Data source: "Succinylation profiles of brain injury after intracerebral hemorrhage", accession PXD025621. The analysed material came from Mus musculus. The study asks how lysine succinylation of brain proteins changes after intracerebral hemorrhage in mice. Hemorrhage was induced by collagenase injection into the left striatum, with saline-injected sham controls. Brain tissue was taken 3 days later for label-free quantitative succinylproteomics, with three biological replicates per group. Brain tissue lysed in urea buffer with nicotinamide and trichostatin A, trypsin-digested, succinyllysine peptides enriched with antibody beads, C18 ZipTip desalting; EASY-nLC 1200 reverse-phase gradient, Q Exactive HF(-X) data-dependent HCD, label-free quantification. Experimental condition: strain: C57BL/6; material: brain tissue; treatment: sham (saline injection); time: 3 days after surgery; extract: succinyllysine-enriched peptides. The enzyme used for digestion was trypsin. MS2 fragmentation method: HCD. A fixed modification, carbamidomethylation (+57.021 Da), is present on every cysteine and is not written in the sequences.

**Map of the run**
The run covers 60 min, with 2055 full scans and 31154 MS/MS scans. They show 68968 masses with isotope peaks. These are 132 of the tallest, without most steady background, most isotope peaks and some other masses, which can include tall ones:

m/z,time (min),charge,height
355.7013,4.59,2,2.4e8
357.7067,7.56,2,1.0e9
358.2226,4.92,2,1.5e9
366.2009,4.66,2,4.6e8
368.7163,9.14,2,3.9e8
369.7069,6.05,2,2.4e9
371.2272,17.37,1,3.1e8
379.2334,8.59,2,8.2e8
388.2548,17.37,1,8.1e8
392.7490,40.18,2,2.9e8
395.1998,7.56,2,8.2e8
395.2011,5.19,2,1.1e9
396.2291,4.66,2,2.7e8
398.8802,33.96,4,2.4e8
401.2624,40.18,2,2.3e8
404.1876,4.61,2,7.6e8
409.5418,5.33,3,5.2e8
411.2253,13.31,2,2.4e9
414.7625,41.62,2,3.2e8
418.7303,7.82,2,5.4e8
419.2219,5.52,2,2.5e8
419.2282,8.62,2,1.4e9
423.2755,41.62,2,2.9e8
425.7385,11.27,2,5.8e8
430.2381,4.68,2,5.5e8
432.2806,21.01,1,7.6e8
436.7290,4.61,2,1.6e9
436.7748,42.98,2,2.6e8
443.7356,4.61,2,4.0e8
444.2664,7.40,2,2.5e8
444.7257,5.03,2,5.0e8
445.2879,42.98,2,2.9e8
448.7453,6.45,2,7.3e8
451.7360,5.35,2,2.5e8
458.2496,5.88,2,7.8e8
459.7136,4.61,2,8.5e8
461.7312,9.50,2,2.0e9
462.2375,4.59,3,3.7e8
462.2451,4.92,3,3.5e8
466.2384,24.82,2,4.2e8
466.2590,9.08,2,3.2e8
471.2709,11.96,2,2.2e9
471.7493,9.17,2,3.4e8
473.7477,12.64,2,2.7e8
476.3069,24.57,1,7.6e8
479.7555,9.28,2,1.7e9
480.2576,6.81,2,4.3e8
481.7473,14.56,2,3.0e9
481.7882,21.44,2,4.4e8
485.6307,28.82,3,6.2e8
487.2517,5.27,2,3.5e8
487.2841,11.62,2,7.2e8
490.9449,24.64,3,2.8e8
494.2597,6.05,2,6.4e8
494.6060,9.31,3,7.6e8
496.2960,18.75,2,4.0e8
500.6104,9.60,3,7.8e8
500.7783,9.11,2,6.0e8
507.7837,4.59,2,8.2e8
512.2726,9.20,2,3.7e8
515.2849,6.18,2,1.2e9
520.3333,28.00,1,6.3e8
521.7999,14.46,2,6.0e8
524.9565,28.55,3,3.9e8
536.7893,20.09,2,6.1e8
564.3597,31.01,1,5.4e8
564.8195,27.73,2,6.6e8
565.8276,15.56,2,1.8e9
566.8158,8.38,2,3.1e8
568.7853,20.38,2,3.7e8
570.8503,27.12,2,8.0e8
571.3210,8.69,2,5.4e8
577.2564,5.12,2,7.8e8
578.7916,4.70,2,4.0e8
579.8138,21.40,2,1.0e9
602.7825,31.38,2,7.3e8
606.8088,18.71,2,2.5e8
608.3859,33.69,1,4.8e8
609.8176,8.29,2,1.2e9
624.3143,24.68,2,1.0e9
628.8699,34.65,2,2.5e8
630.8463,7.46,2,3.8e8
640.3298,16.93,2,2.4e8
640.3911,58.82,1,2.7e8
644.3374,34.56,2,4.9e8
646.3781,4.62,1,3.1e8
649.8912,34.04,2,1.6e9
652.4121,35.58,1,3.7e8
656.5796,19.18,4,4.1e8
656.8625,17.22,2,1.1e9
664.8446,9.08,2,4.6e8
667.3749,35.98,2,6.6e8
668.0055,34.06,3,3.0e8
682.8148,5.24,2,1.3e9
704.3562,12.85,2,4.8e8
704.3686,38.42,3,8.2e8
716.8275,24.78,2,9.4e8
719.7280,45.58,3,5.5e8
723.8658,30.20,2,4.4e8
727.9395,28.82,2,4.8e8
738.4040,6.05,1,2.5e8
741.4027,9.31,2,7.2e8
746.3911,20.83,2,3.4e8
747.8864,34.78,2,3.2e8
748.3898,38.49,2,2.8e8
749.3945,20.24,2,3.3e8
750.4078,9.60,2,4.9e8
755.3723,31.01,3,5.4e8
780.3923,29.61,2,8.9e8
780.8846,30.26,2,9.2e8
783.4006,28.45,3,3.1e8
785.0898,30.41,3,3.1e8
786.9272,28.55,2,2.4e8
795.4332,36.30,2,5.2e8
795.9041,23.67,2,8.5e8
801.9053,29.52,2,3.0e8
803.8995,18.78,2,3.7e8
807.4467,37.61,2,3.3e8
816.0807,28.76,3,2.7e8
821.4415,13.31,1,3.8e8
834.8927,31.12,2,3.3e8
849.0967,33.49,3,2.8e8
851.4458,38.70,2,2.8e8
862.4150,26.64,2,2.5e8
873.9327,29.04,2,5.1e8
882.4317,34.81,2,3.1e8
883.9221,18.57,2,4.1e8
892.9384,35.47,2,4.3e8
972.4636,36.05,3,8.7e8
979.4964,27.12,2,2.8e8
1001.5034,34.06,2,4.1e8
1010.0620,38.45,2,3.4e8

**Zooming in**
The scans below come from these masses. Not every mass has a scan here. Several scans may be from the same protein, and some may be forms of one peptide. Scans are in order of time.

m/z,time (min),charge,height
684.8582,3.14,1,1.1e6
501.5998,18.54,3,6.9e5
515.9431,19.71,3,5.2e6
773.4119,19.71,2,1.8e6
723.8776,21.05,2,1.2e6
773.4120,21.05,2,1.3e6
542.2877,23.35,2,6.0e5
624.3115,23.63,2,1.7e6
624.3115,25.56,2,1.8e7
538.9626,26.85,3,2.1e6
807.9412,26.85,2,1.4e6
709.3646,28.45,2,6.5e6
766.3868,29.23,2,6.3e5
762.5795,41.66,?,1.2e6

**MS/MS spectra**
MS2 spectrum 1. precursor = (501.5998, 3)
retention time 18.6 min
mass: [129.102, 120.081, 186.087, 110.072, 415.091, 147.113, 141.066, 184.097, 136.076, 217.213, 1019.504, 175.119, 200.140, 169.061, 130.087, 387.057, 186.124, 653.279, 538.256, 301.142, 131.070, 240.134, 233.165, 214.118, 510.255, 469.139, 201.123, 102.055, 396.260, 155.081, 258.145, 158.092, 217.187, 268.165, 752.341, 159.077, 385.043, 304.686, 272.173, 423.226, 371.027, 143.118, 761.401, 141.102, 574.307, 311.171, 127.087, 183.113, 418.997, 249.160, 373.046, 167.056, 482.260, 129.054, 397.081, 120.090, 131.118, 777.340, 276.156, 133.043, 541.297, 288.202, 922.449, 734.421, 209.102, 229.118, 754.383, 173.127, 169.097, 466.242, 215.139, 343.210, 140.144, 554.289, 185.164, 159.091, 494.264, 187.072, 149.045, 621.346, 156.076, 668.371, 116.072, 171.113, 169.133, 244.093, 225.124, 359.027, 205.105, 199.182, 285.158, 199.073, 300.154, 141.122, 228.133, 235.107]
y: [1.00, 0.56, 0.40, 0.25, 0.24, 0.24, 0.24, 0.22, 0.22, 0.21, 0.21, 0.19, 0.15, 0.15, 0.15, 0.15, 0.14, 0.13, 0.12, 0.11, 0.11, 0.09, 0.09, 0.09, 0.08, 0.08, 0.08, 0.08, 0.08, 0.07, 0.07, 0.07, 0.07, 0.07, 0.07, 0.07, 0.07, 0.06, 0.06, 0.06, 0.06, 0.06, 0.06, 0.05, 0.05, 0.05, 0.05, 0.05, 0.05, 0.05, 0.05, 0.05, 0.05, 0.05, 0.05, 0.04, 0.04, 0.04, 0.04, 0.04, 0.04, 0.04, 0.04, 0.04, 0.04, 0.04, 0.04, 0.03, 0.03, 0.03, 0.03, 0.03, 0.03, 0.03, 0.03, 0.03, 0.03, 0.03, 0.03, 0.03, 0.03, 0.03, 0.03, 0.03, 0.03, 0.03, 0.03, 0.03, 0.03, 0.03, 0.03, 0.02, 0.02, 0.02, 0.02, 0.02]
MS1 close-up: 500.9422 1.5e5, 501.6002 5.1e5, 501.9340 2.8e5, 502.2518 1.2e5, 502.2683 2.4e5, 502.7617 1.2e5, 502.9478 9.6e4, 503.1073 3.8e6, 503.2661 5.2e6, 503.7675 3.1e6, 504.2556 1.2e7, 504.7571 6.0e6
Putative IDs:
1) ANVAKPGLVDDFEK [99%]
Protein: ATP synthase peripheral stalk subunit d, mitochondrial (Atp5pd, Q9DCX2)
Peak assignments: 129.10 -> y1-H2O, 120.08 -> imm F, 186.09 -> b2, 147.11 -> y1, 1019.50 -> y9, 169.06 -> b2-NH3, 130.09 -> y1-NH3, 653.28 -> y5, 538.26 -> y4, 510.26 -> y9 2+, 102.06 -> imm E, 396.26 -> internal VAKP, 258.15 -> y2-H2O, 158.09 -> a2, 268.17 -> internal PGL, 752.34 -> y6, 423.23 -> y3, 574.31 -> y10 2+, 311.17 -> b7-NH3 2+, 482.26 -> internal PGLVD, 276.16 -> y2, 922.45 -> y8, 734.42 -> b8-NH3, 621.35 -> b7-NH3, 285.16 -> b3

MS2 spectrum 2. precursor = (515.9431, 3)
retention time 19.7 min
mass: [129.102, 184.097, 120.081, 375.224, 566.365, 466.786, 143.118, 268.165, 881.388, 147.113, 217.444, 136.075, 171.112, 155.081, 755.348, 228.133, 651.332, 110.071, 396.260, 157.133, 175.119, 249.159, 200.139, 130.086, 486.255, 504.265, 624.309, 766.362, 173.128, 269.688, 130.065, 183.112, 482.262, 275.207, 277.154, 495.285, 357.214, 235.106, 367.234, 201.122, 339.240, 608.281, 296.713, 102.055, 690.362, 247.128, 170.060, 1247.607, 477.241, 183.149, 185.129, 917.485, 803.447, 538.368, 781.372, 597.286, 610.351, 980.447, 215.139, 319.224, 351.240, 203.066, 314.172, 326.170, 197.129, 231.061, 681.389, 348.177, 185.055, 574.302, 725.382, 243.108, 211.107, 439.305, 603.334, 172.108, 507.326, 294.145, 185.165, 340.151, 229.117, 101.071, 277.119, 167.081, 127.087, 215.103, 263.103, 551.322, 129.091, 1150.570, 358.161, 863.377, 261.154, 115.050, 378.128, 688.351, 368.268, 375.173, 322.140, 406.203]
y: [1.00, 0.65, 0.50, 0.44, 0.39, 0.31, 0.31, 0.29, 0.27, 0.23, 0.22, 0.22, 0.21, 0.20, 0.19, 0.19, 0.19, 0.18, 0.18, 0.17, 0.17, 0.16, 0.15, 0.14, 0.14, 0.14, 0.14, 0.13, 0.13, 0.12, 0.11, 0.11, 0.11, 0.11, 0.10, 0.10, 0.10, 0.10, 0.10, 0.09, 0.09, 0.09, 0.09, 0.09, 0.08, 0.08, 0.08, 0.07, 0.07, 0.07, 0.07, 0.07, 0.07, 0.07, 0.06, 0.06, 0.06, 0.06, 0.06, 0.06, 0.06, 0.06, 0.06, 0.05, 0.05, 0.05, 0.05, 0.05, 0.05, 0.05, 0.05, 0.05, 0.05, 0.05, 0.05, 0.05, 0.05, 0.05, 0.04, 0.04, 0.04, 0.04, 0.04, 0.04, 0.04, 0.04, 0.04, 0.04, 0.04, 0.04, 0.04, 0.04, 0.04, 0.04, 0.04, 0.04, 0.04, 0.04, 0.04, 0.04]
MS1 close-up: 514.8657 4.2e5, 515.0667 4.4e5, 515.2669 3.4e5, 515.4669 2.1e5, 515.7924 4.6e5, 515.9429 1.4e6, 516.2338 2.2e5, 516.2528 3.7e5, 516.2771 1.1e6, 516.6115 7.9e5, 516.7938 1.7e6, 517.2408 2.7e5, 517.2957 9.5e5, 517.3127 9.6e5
Putative IDs:
1) VAKPGLVDDFEK(succ)K [90%]
Protein: ATP synthase peripheral stalk subunit d, mitochondrial (Atp5pd, Q9DCX2)
Peak assignments: 129.10 -> y1-H2O, 120.08 -> imm F, 375.22 -> y2, 566.37 -> b6, 143.12 -> a2, 268.17 -> internal PGL, 881.39 -> y6, 147.11 -> y1, 171.11 -> b2, 651.33 -> y4, 396.26 -> b4, 130.09 -> y1-NH3, 486.26 -> y3-H2O, 504.27 -> y3, 624.31 -> y10 2+, 766.36 -> y5, 482.26 -> internal PGLVD, 357.21 -> y2-H2O, 367.23 -> internal PGLV, 102.06 -> imm E, 1247.61 -> y10, 538.37 -> a6, 597.29 -> internal PGLVDD, 980.45 -> y7, 326.17 -> y4 2+, 1150.57 -> y9, 863.38 -> y6-H2O, 378.13 -> internal DDF, 688.35 -> y11 2+, 368.27 -> a4, 375.17 -> y5-NH3 2+

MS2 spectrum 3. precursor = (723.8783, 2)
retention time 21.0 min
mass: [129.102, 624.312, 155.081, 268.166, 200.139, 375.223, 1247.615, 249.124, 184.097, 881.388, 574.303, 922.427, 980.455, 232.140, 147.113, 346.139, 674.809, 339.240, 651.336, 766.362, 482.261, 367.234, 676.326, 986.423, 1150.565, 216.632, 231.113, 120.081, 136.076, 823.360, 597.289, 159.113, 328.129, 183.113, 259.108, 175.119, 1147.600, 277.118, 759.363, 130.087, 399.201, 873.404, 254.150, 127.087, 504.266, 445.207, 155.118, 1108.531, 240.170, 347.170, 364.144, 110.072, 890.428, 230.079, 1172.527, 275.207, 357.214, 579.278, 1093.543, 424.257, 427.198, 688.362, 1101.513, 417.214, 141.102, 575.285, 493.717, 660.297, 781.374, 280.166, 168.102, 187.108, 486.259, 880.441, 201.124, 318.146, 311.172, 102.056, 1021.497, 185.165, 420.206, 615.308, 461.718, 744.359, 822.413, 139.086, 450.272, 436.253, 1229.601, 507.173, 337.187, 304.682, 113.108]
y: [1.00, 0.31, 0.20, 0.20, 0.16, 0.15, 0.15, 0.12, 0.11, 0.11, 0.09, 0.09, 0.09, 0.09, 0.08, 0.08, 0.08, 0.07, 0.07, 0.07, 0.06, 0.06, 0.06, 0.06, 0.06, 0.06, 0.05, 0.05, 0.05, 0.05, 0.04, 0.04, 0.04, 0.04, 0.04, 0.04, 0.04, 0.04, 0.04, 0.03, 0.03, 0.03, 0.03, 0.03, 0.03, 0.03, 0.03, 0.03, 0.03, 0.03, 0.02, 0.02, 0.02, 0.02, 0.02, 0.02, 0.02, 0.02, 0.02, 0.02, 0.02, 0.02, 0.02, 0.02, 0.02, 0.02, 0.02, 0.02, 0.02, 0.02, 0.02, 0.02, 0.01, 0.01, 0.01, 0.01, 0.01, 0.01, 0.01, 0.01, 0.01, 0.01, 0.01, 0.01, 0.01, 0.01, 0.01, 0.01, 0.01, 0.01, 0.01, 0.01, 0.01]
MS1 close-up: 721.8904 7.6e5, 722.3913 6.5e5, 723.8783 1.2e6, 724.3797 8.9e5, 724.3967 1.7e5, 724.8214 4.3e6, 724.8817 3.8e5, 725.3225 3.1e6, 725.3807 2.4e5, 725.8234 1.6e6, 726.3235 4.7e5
Relative to scan 2, the neutral mass is about 99.07 Da lighter. Shared peaks include scan 2's y4, y5, y6, y7, y9, y10, y10 2+ and y11 2+.
Putative IDs:
1) AKPGLVDDFEK(succ)K [90%]
Protein: ATP synthase peripheral stalk subunit d, mitochondrial (Atp5pd, Q9DCX2)
Peak assignments: 129.10 -> y1-H2O, 624.31 -> y10 2+, 268.17 -> internal PGL, 200.14 -> b2, 375.22 -> y2, 1247.62 -> y10, 881.39 -> y6, 980.46 -> y7, 147.11 -> y1, 651.34 -> y4, 766.36 -> y5, 482.26 -> internal PGLVD, 367.23 -> internal PGLV, 1150.57 -> y9, 120.08 -> imm F, 597.29 -> internal PGLVDD, 183.11 -> b2-NH3, 130.09 -> y1-NH3, 504.27 -> y3, 357.21 -> y2-H2O, 1093.54 -> y8, 688.36 -> y11 2+, 280.17 -> b3-NH3, 486.26 -> y3-H2O, 102.06 -> imm E, 615.31 -> y10-H2O 2+, 450.27 -> b5-NH3, 1229.60 -> y10-H2O, 507.17 -> internal DDFE, 337.19 -> b4-NH3

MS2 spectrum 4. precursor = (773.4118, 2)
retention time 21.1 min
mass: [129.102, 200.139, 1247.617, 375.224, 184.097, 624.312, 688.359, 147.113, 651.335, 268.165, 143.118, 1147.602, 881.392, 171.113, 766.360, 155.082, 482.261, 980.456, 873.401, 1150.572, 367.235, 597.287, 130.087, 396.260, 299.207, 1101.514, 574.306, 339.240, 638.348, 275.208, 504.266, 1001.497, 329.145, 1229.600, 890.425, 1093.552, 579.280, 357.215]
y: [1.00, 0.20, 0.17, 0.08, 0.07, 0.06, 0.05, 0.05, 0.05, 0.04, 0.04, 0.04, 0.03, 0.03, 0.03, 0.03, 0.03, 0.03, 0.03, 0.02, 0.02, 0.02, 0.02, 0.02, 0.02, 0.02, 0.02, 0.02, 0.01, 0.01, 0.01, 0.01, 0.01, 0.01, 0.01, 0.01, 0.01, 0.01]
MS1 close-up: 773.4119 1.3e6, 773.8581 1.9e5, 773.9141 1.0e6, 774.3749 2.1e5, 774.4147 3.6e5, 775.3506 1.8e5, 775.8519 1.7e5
Same neutral mass as scan 2, in a different charge state. Recurring here: that scan's y4, y5, y6, y7, y9, y10, y10 2+ and y11 2+.
Putative IDs:
1) VAKPGLVDDFEK(succ)K [90%]
Protein: ATP synthase peripheral stalk subunit d, mitochondrial (Atp5pd, Q9DCX2)
Peak assignments: 129.10 -> y1-H2O, 1247.62 -> y10, 375.22 -> y2, 624.31 -> y10 2+, 688.36 -> y11 2+, 147.11 -> y1, 651.34 -> y4, 268.17 -> internal PGL, 143.12 -> a2, 881.39 -> y6, 171.11 -> b2, 766.36 -> y5, 482.26 -> internal PGLVD, 980.46 -> y7, 1150.57 -> y9, 367.24 -> internal PGLV, 597.29 -> internal PGLVDD, 130.09 -> y1-NH3, 396.26 -> b4, 299.21 -> b3, 504.27 -> y3, 1229.60 -> y10-H2O, 1093.55 -> y8, 357.22 -> y2-H2O

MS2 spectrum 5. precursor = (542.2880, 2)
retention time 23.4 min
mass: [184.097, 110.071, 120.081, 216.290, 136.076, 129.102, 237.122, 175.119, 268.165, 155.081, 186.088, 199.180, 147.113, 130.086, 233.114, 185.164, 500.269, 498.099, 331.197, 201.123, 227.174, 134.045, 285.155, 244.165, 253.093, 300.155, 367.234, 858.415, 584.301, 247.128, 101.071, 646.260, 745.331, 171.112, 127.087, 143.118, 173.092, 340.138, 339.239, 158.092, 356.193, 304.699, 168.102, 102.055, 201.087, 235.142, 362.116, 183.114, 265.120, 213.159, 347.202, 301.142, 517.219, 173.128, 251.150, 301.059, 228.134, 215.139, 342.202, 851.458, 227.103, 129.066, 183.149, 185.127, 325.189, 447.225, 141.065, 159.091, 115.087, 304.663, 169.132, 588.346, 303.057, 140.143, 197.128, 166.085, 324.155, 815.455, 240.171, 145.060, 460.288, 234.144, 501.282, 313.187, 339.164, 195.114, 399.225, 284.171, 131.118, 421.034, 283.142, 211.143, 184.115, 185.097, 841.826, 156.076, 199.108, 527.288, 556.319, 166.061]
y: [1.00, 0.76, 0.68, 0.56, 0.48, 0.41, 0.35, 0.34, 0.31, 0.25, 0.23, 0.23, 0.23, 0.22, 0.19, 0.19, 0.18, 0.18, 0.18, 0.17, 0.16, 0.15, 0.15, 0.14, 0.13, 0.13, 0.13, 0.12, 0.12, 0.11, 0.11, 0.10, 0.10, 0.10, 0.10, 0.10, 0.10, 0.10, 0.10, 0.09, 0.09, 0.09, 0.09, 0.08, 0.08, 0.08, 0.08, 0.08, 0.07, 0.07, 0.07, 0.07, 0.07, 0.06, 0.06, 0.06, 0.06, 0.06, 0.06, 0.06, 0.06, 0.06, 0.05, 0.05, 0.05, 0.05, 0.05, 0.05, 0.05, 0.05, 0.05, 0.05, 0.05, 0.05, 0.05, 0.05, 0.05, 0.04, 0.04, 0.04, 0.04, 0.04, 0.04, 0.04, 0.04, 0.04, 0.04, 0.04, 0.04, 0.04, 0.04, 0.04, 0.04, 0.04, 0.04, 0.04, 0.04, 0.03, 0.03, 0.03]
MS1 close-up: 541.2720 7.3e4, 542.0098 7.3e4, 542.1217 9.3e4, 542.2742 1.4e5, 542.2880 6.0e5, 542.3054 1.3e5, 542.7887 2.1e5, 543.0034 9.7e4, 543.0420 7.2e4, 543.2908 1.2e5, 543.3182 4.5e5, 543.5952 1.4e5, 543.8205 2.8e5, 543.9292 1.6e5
Putative IDs:
1) ANVAK(succ)PGLVD [40%]
2) another sequence or form [60%]
Protein: ATP synthase peripheral stalk subunit d, mitochondrial (Atp5pd, Q9DCX2), if the peptide is right
Peak assignments: 186.09 -> b2, 233.11 -> y2, 500.27 -> y5, 134.05 -> y1, 285.16 -> b3, 584.30 -> b5, 158.09 -> a2, 356.19 -> b4, 851.46 -> b8, 339.16 -> b4-NH3

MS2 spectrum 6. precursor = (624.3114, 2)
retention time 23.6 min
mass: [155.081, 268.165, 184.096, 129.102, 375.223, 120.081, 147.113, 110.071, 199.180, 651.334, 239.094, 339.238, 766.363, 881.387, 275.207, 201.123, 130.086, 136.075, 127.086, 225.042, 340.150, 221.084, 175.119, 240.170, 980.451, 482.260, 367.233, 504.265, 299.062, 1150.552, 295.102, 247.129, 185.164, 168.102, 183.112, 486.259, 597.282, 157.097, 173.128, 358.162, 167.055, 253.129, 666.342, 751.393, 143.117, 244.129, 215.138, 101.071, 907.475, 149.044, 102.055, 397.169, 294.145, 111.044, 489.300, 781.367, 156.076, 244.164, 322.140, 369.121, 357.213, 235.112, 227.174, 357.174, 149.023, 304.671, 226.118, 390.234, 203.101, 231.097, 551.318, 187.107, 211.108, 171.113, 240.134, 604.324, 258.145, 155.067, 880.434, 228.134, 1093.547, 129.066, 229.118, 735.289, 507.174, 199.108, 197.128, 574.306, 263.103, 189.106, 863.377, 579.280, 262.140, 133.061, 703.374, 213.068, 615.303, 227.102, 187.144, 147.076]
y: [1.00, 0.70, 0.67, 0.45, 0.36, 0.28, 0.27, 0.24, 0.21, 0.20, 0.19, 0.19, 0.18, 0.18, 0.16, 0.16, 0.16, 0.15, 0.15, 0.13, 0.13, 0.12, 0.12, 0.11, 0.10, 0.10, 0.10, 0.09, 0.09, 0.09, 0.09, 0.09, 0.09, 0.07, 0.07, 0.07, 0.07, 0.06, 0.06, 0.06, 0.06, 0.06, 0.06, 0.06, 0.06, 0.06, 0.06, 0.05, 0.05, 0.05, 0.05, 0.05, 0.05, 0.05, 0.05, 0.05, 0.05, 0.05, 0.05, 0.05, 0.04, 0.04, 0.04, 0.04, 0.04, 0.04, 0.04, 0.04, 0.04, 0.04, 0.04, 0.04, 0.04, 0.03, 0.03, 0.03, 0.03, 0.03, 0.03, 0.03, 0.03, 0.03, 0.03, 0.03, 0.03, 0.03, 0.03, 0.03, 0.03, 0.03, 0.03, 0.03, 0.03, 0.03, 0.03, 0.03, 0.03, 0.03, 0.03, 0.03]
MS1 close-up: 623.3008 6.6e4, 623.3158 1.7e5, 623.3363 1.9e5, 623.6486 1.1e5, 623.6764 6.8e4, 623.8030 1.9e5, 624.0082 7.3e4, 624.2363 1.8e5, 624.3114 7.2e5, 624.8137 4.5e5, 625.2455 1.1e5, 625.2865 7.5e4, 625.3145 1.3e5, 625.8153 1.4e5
Compared with scan 3, this peptide measures about 199.13 Da lighter. Recurring here: that scan's y2, y3, y4, y5, y6, y7, y8 and y9.
Putative IDs:
1) PGLVDDFEK(succ)K [90%]
Protein: ATP synthase peripheral stalk subunit d, mitochondrial (Atp5pd, Q9DCX2)
Peak assignments: 155.08 -> b2, 268.17 -> b3, 129.10 -> y1-H2O, 375.22 -> y2, 120.08 -> imm F, 147.11 -> y1, 651.33 -> y4, 339.24 -> a4, 766.36 -> y5, 881.39 -> y6, 130.09 -> y1-NH3, 127.09 -> a2, 340.15 -> internal EK(succ)-H2O, 240.17 -> a3, 980.45 -> y7, 482.26 -> b5, 367.23 -> b4, 504.27 -> y3, 1150.55 -> y9, 486.26 -> y3-H2O, 597.28 -> b6, 358.16 -> internal EK(succ), 143.12 -> internal GL-CO, 102.06 -> imm E, 357.21 -> y2-H2O, 171.11 -> internal GL, 1093.55 -> y8, 507.17 -> internal DDFE, 263.10 -> internal DF, 863.38 -> y6-H2O, 579.28 -> b6-H2O, 615.30 -> prec-H2O 2+

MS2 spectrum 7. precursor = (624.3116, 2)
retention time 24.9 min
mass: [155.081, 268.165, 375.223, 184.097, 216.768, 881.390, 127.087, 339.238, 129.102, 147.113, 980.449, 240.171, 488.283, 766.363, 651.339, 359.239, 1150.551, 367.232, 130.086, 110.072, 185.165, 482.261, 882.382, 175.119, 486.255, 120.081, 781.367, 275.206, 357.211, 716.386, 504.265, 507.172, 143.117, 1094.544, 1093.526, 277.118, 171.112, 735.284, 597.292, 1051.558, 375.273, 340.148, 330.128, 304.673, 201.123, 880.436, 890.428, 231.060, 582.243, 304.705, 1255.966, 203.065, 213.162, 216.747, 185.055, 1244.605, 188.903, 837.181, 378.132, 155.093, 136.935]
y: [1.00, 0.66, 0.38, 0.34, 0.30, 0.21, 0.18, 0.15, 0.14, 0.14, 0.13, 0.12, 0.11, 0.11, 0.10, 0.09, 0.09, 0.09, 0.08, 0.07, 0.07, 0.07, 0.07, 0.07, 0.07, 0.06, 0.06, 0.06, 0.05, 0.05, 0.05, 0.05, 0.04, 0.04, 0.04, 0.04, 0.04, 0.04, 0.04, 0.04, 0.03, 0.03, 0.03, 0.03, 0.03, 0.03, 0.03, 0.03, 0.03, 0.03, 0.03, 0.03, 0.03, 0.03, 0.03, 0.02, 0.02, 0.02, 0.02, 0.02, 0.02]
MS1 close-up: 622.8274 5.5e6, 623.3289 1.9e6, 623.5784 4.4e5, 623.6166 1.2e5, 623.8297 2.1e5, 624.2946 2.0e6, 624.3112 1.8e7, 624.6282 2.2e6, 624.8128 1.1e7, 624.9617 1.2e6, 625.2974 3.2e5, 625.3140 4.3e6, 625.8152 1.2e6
The same precursor as scan 6. Shared peaks include that scan's y2, y3, y4, y5, y6, y7, y8 and y9.
Putative IDs:
1) PGLVDDFEK(succ)K [90%]
Protein: ATP synthase peripheral stalk subunit d, mitochondrial (Atp5pd, Q9DCX2)
Peak assignments: 155.08 -> b2, 268.17 -> b3, 375.22 -> y2, 881.39 -> y6, 127.09 -> a2, 339.24 -> a4, 129.10 -> y1-H2O, 147.11 -> y1, 980.45 -> y7, 240.17 -> a3, 766.36 -> y5, 651.34 -> y4, 1150.55 -> y9, 367.23 -> b4, 130.09 -> y1-NH3, 482.26 -> b5, 486.26 -> y3-H2O, 120.08 -> imm F, 357.21 -> y2-H2O, 504.27 -> y3, 507.17 -> internal DDFE, 143.12 -> internal GL-CO, 1093.53 -> y8, 277.12 -> internal FE, 171.11 -> internal GL, 597.29 -> b6, 330.13 -> internal VDD, 231.06 -> internal DD, 203.07 -> internal DD-CO, 378.13 -> internal DDF

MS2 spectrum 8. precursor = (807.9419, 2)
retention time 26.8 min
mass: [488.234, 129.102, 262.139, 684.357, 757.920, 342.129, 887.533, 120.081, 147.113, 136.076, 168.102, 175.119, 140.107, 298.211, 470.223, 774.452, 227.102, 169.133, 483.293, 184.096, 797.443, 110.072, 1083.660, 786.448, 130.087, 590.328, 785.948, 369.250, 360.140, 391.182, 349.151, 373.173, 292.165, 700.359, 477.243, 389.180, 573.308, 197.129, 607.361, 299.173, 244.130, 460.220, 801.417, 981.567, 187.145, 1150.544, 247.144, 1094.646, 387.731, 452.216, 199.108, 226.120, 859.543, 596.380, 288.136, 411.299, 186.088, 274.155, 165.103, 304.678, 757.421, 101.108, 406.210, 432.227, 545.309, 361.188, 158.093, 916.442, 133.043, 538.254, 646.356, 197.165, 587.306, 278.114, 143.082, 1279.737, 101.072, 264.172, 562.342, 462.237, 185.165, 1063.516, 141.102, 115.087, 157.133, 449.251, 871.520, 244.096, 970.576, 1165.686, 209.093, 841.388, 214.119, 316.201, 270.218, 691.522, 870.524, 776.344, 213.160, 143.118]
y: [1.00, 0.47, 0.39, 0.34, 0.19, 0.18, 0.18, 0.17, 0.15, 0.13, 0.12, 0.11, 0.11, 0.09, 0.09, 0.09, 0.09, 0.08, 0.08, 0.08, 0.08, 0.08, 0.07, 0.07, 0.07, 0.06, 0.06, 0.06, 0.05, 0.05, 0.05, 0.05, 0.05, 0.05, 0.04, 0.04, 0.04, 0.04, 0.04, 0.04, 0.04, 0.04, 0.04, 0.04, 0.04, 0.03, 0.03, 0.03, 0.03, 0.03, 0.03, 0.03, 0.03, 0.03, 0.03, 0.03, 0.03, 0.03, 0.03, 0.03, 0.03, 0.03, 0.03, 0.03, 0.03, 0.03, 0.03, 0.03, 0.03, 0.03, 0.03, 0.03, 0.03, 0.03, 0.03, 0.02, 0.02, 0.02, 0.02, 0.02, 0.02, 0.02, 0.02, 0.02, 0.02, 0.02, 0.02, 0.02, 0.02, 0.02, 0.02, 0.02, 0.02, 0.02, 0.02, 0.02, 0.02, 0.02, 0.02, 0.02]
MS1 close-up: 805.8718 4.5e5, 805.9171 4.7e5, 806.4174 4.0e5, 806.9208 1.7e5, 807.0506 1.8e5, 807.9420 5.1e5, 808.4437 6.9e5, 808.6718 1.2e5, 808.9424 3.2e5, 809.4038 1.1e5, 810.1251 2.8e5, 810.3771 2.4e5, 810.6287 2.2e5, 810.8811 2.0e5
Putative IDs:
1) KYNALK(succ)IPVPEDK [99%]
Protein: ATP synthase peripheral stalk subunit d, mitochondrial (Atp5pd, Q9DCX2)
Peak assignments: 488.23 -> y4, 129.10 -> y1-H2O, 262.14 -> y2, 684.36 -> y6, 342.13 -> internal PED, 147.11 -> y1, 136.08 -> imm Y, 470.22 -> y4-H2O, 227.10 -> internal PE, 169.13 -> internal PV-CO, 797.44 -> y7, 130.09 -> y1-NH3, 590.33 -> b5, 391.18 -> y3, 349.15 -> internal YNA, 373.17 -> y3-H2O, 292.17 -> b2, 477.24 -> b4, 389.18 -> b3-NH3, 573.31 -> b5-NH3, 197.13 -> internal PV, 299.17 -> internal NAL, 244.13 -> y2-H2O, 460.22 -> b4-NH3, 801.42 -> b6-NH3, 199.11 -> internal PE-CO, 186.09 -> internal NA, 274.16 -> b2-H2O, 101.11 -> a1, 406.21 -> b3, 158.09 -> internal NA-CO, 538.25 -> internal PVPED, 587.31 -> y5, 278.11 -> internal YN, 264.17 -> a2, 462.24 -> internal YNAL, 449.25 -> a4, 209.09 -> internal PE-H2O

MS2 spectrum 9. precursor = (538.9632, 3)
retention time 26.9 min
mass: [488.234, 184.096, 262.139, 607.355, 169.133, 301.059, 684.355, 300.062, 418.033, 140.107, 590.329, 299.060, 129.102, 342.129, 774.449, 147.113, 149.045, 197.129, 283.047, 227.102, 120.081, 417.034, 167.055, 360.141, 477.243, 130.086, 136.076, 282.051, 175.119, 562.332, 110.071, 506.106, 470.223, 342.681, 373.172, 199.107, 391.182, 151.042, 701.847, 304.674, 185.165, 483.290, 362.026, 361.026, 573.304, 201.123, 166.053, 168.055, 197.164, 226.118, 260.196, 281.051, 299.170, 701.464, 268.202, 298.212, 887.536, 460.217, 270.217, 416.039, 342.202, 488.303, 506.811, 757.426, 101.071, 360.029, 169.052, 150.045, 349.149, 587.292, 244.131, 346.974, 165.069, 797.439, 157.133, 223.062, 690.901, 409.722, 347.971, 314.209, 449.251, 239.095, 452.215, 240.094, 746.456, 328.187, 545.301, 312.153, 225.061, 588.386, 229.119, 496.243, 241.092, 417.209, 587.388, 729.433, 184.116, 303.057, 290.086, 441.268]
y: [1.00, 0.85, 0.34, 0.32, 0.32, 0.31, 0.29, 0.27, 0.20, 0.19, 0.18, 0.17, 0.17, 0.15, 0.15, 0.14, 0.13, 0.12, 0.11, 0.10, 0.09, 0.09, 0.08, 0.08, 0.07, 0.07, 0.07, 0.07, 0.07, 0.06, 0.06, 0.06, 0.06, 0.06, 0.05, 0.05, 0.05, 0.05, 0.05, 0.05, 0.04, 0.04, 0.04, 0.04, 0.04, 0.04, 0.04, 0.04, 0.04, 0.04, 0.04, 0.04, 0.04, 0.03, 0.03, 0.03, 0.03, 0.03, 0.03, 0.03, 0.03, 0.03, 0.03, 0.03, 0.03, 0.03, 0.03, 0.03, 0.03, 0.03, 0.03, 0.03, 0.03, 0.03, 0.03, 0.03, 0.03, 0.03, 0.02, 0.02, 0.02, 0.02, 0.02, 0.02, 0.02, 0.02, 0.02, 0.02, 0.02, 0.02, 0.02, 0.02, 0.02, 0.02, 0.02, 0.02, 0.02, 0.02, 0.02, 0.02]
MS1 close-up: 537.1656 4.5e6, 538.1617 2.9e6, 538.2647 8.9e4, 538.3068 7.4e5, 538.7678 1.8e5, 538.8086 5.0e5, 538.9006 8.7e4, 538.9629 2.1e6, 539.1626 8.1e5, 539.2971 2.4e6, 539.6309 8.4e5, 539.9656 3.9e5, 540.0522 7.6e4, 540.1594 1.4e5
Same neutral mass as scan 8, at another charge and at about the same time. Shared peaks include that scan's b4, b5, y1, y2, y3, y4, y6 and y7.
Putative IDs:
1) KYNALK(succ)IPVPEDK [99%]
Protein: ATP synthase peripheral stalk subunit d, mitochondrial (Atp5pd, Q9DCX2)
Peak assignments: 488.23 -> y4, 262.14 -> y2, 684.36 -> y6, 590.33 -> b5, 129.10 -> y1-H2O, 342.13 -> internal PED, 147.11 -> y1, 477.24 -> b4, 130.09 -> y1-NH3, 136.08 -> imm Y, 562.33 -> a5, 470.22 -> y4-H2O, 342.68 -> y6 2+, 373.17 -> y3-H2O, 391.18 -> y3, 573.30 -> b5-NH3, 299.17 -> internal NAL, 460.22 -> b4-NH3, 349.15 -> internal YNA, 244.13 -> y2-H2O, 797.44 -> y7, 409.72 -> b6 2+, 449.25 -> a4

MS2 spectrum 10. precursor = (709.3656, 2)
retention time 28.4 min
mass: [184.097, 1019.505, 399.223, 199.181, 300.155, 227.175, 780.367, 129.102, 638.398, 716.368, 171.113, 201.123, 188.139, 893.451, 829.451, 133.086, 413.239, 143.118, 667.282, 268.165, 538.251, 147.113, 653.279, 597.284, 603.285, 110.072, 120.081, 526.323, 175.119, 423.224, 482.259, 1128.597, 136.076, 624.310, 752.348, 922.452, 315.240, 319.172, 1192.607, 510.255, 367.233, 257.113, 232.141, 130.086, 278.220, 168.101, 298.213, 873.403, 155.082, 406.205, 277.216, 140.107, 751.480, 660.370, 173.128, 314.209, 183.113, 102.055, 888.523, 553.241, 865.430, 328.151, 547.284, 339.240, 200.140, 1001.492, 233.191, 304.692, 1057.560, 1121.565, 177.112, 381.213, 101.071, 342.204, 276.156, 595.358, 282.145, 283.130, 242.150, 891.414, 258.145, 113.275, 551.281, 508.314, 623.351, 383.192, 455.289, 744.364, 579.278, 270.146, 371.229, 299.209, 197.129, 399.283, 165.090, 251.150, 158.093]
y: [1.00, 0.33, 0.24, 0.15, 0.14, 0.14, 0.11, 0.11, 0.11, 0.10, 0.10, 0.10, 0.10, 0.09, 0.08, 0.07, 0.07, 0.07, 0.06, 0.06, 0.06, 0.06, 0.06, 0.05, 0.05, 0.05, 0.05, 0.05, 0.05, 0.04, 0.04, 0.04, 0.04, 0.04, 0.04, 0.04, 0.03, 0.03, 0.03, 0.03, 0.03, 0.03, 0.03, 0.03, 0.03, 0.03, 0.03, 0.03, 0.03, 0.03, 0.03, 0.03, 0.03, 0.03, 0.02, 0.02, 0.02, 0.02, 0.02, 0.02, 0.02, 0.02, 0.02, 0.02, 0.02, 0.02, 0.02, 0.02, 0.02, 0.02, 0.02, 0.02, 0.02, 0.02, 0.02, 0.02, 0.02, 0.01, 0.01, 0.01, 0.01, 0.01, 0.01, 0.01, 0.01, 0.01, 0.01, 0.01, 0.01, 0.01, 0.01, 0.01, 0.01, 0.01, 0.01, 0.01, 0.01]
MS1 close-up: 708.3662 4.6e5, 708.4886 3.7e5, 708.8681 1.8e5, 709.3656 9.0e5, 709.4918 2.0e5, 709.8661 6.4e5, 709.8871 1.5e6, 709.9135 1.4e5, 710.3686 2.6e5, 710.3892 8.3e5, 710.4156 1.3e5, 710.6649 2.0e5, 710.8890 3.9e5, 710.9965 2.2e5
Relative to scan 2, this peptide measures about 128.09 Da lighter. The peaks in common include that scan's b2 and y1. Shifted by that mass, divided by the ion's charge: scan 2's y11 2+ to 624.31 (y10 2+ here).
Putative IDs:
1) VAK(succ)PGLVDDFEK [90%]
Protein: ATP synthase peripheral stalk subunit d, mitochondrial (Atp5pd, Q9DCX2)
Peak assignments: 1019.51 -> y9, 399.22 -> b3, 129.10 -> y1-H2O, 171.11 -> b2, 143.12 -> a2, 268.17 -> internal PGL, 538.25 -> y4, 147.11 -> y1, 653.28 -> y5, 597.28 -> internal PGLVDD, 120.08 -> imm F, 423.22 -> y3, 482.26 -> internal PGLVD, 624.31 -> y10 2+, 752.35 -> y6, 922.45 -> y8, 510.26 -> y9 2+, 367.23 -> internal PGLV, 130.09 -> y1-NH3, 102.06 -> imm E, 865.43 -> y7, 1001.49 -> y9-H2O, 381.21 -> b3-H2O, 276.16 -> y2, 258.15 -> y2-H2O, 383.19 -> internal K(succ)PG, 371.23 -> a3

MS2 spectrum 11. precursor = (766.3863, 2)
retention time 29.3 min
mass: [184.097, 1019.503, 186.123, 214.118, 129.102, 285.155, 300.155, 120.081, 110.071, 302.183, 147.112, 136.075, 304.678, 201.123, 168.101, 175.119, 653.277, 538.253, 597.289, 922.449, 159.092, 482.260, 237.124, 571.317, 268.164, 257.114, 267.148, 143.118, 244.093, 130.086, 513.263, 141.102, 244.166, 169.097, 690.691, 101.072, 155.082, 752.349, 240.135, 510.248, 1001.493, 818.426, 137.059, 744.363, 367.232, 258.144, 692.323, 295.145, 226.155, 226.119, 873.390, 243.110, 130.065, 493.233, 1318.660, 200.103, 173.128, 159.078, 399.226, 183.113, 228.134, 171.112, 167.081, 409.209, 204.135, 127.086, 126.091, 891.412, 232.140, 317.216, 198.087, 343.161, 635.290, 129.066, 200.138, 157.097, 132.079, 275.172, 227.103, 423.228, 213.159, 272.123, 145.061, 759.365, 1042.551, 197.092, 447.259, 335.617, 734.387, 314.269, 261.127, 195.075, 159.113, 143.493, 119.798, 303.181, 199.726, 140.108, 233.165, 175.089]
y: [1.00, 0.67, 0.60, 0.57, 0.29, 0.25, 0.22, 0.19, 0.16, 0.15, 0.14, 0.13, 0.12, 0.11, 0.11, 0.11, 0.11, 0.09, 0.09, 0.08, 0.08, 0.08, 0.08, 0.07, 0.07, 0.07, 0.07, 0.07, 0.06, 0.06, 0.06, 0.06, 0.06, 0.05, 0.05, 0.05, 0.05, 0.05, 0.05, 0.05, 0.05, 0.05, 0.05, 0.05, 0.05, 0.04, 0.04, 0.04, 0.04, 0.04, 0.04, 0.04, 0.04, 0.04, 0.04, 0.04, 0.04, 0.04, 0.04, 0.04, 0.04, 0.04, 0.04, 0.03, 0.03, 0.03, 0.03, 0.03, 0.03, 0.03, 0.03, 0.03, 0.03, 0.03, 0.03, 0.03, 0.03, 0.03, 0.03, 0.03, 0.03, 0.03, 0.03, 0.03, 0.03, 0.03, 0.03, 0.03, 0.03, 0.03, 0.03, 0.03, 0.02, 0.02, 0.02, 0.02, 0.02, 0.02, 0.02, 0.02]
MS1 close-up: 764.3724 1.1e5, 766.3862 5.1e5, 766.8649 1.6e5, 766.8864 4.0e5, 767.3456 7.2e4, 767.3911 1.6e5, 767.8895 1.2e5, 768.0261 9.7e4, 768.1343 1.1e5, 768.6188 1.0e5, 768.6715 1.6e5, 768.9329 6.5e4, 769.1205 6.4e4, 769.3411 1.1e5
Against scan 10, this peptide measures about 114.04 Da heavier. Shared peaks include scan 10's y1, y3, y4, y5, y6, y8, y9 and y9 2+. Shifted by that mass: scan 10's b2 to 285.16 (b3 here), b3 to 513.26 (b4 here).
Putative IDs:
1) NVAK(succ)PGLVDDFEK [90%]
Protein: ATP synthase peripheral stalk subunit d, mitochondrial (Atp5pd, Q9DCX2)
Peak assignments: 1019.50 -> y9, 186.12 -> a2, 214.12 -> b2, 129.10 -> y1-H2O, 285.16 -> b3, 120.08 -> imm F, 147.11 -> y1, 653.28 -> y5, 538.25 -> y4, 597.29 -> internal PGLVDD, 922.45 -> y8, 482.26 -> internal PGLVD, 268.16 -> internal PGL, 267.15 -> b3-H2O, 130.09 -> y1-NH3, 513.26 -> b4, 752.35 -> y6, 510.25 -> y9 2+, 1001.49 -> y9-H2O, 367.23 -> internal PGLV, 258.14 -> y2-H2O, 1318.66 -> y11, 399.23 -> internal VAK(succ), 423.23 -> y3, 197.09 -> b2-NH3

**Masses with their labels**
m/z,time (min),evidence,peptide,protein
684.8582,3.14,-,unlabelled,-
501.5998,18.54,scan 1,ANVAKPGLVDDFEK,Atp5pd
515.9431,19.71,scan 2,VAKPGLVDDFEK(succ)K,Atp5pd
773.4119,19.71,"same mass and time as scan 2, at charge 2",VAKPGLVDDFEK(succ)K,Atp5pd
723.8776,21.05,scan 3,AKPGLVDDFEK(succ)K,Atp5pd
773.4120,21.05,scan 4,VAKPGLVDDFEK(succ)K,Atp5pd
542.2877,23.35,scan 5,ANVAK(succ)PGLVD (only a guess),"Atp5pd, if the peptide is right"
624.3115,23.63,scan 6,PGLVDDFEK(succ)K,Atp5pd
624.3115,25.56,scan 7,PGLVDDFEK(succ)K,Atp5pd
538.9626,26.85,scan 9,KYNALK(succ)IPVPEDK,Atp5pd
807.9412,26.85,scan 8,KYNALK(succ)IPVPEDK,Atp5pd
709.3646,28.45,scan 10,VAK(succ)PGLVDDFEK,Atp5pd
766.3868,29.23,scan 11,NVAK(succ)PGLVDDFEK,Atp5pd
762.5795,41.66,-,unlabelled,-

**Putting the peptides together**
- Scans 1, 2, 3, 4, 6, 7, 8, 9, 10 and 11: 7 peptides of ATP synthase peripheral stalk subunit d, mitochondrial (Atp5pd, Q9DCX2). These scans cover residues 59-85 of its 161 residues. Scan 5 may belong here too.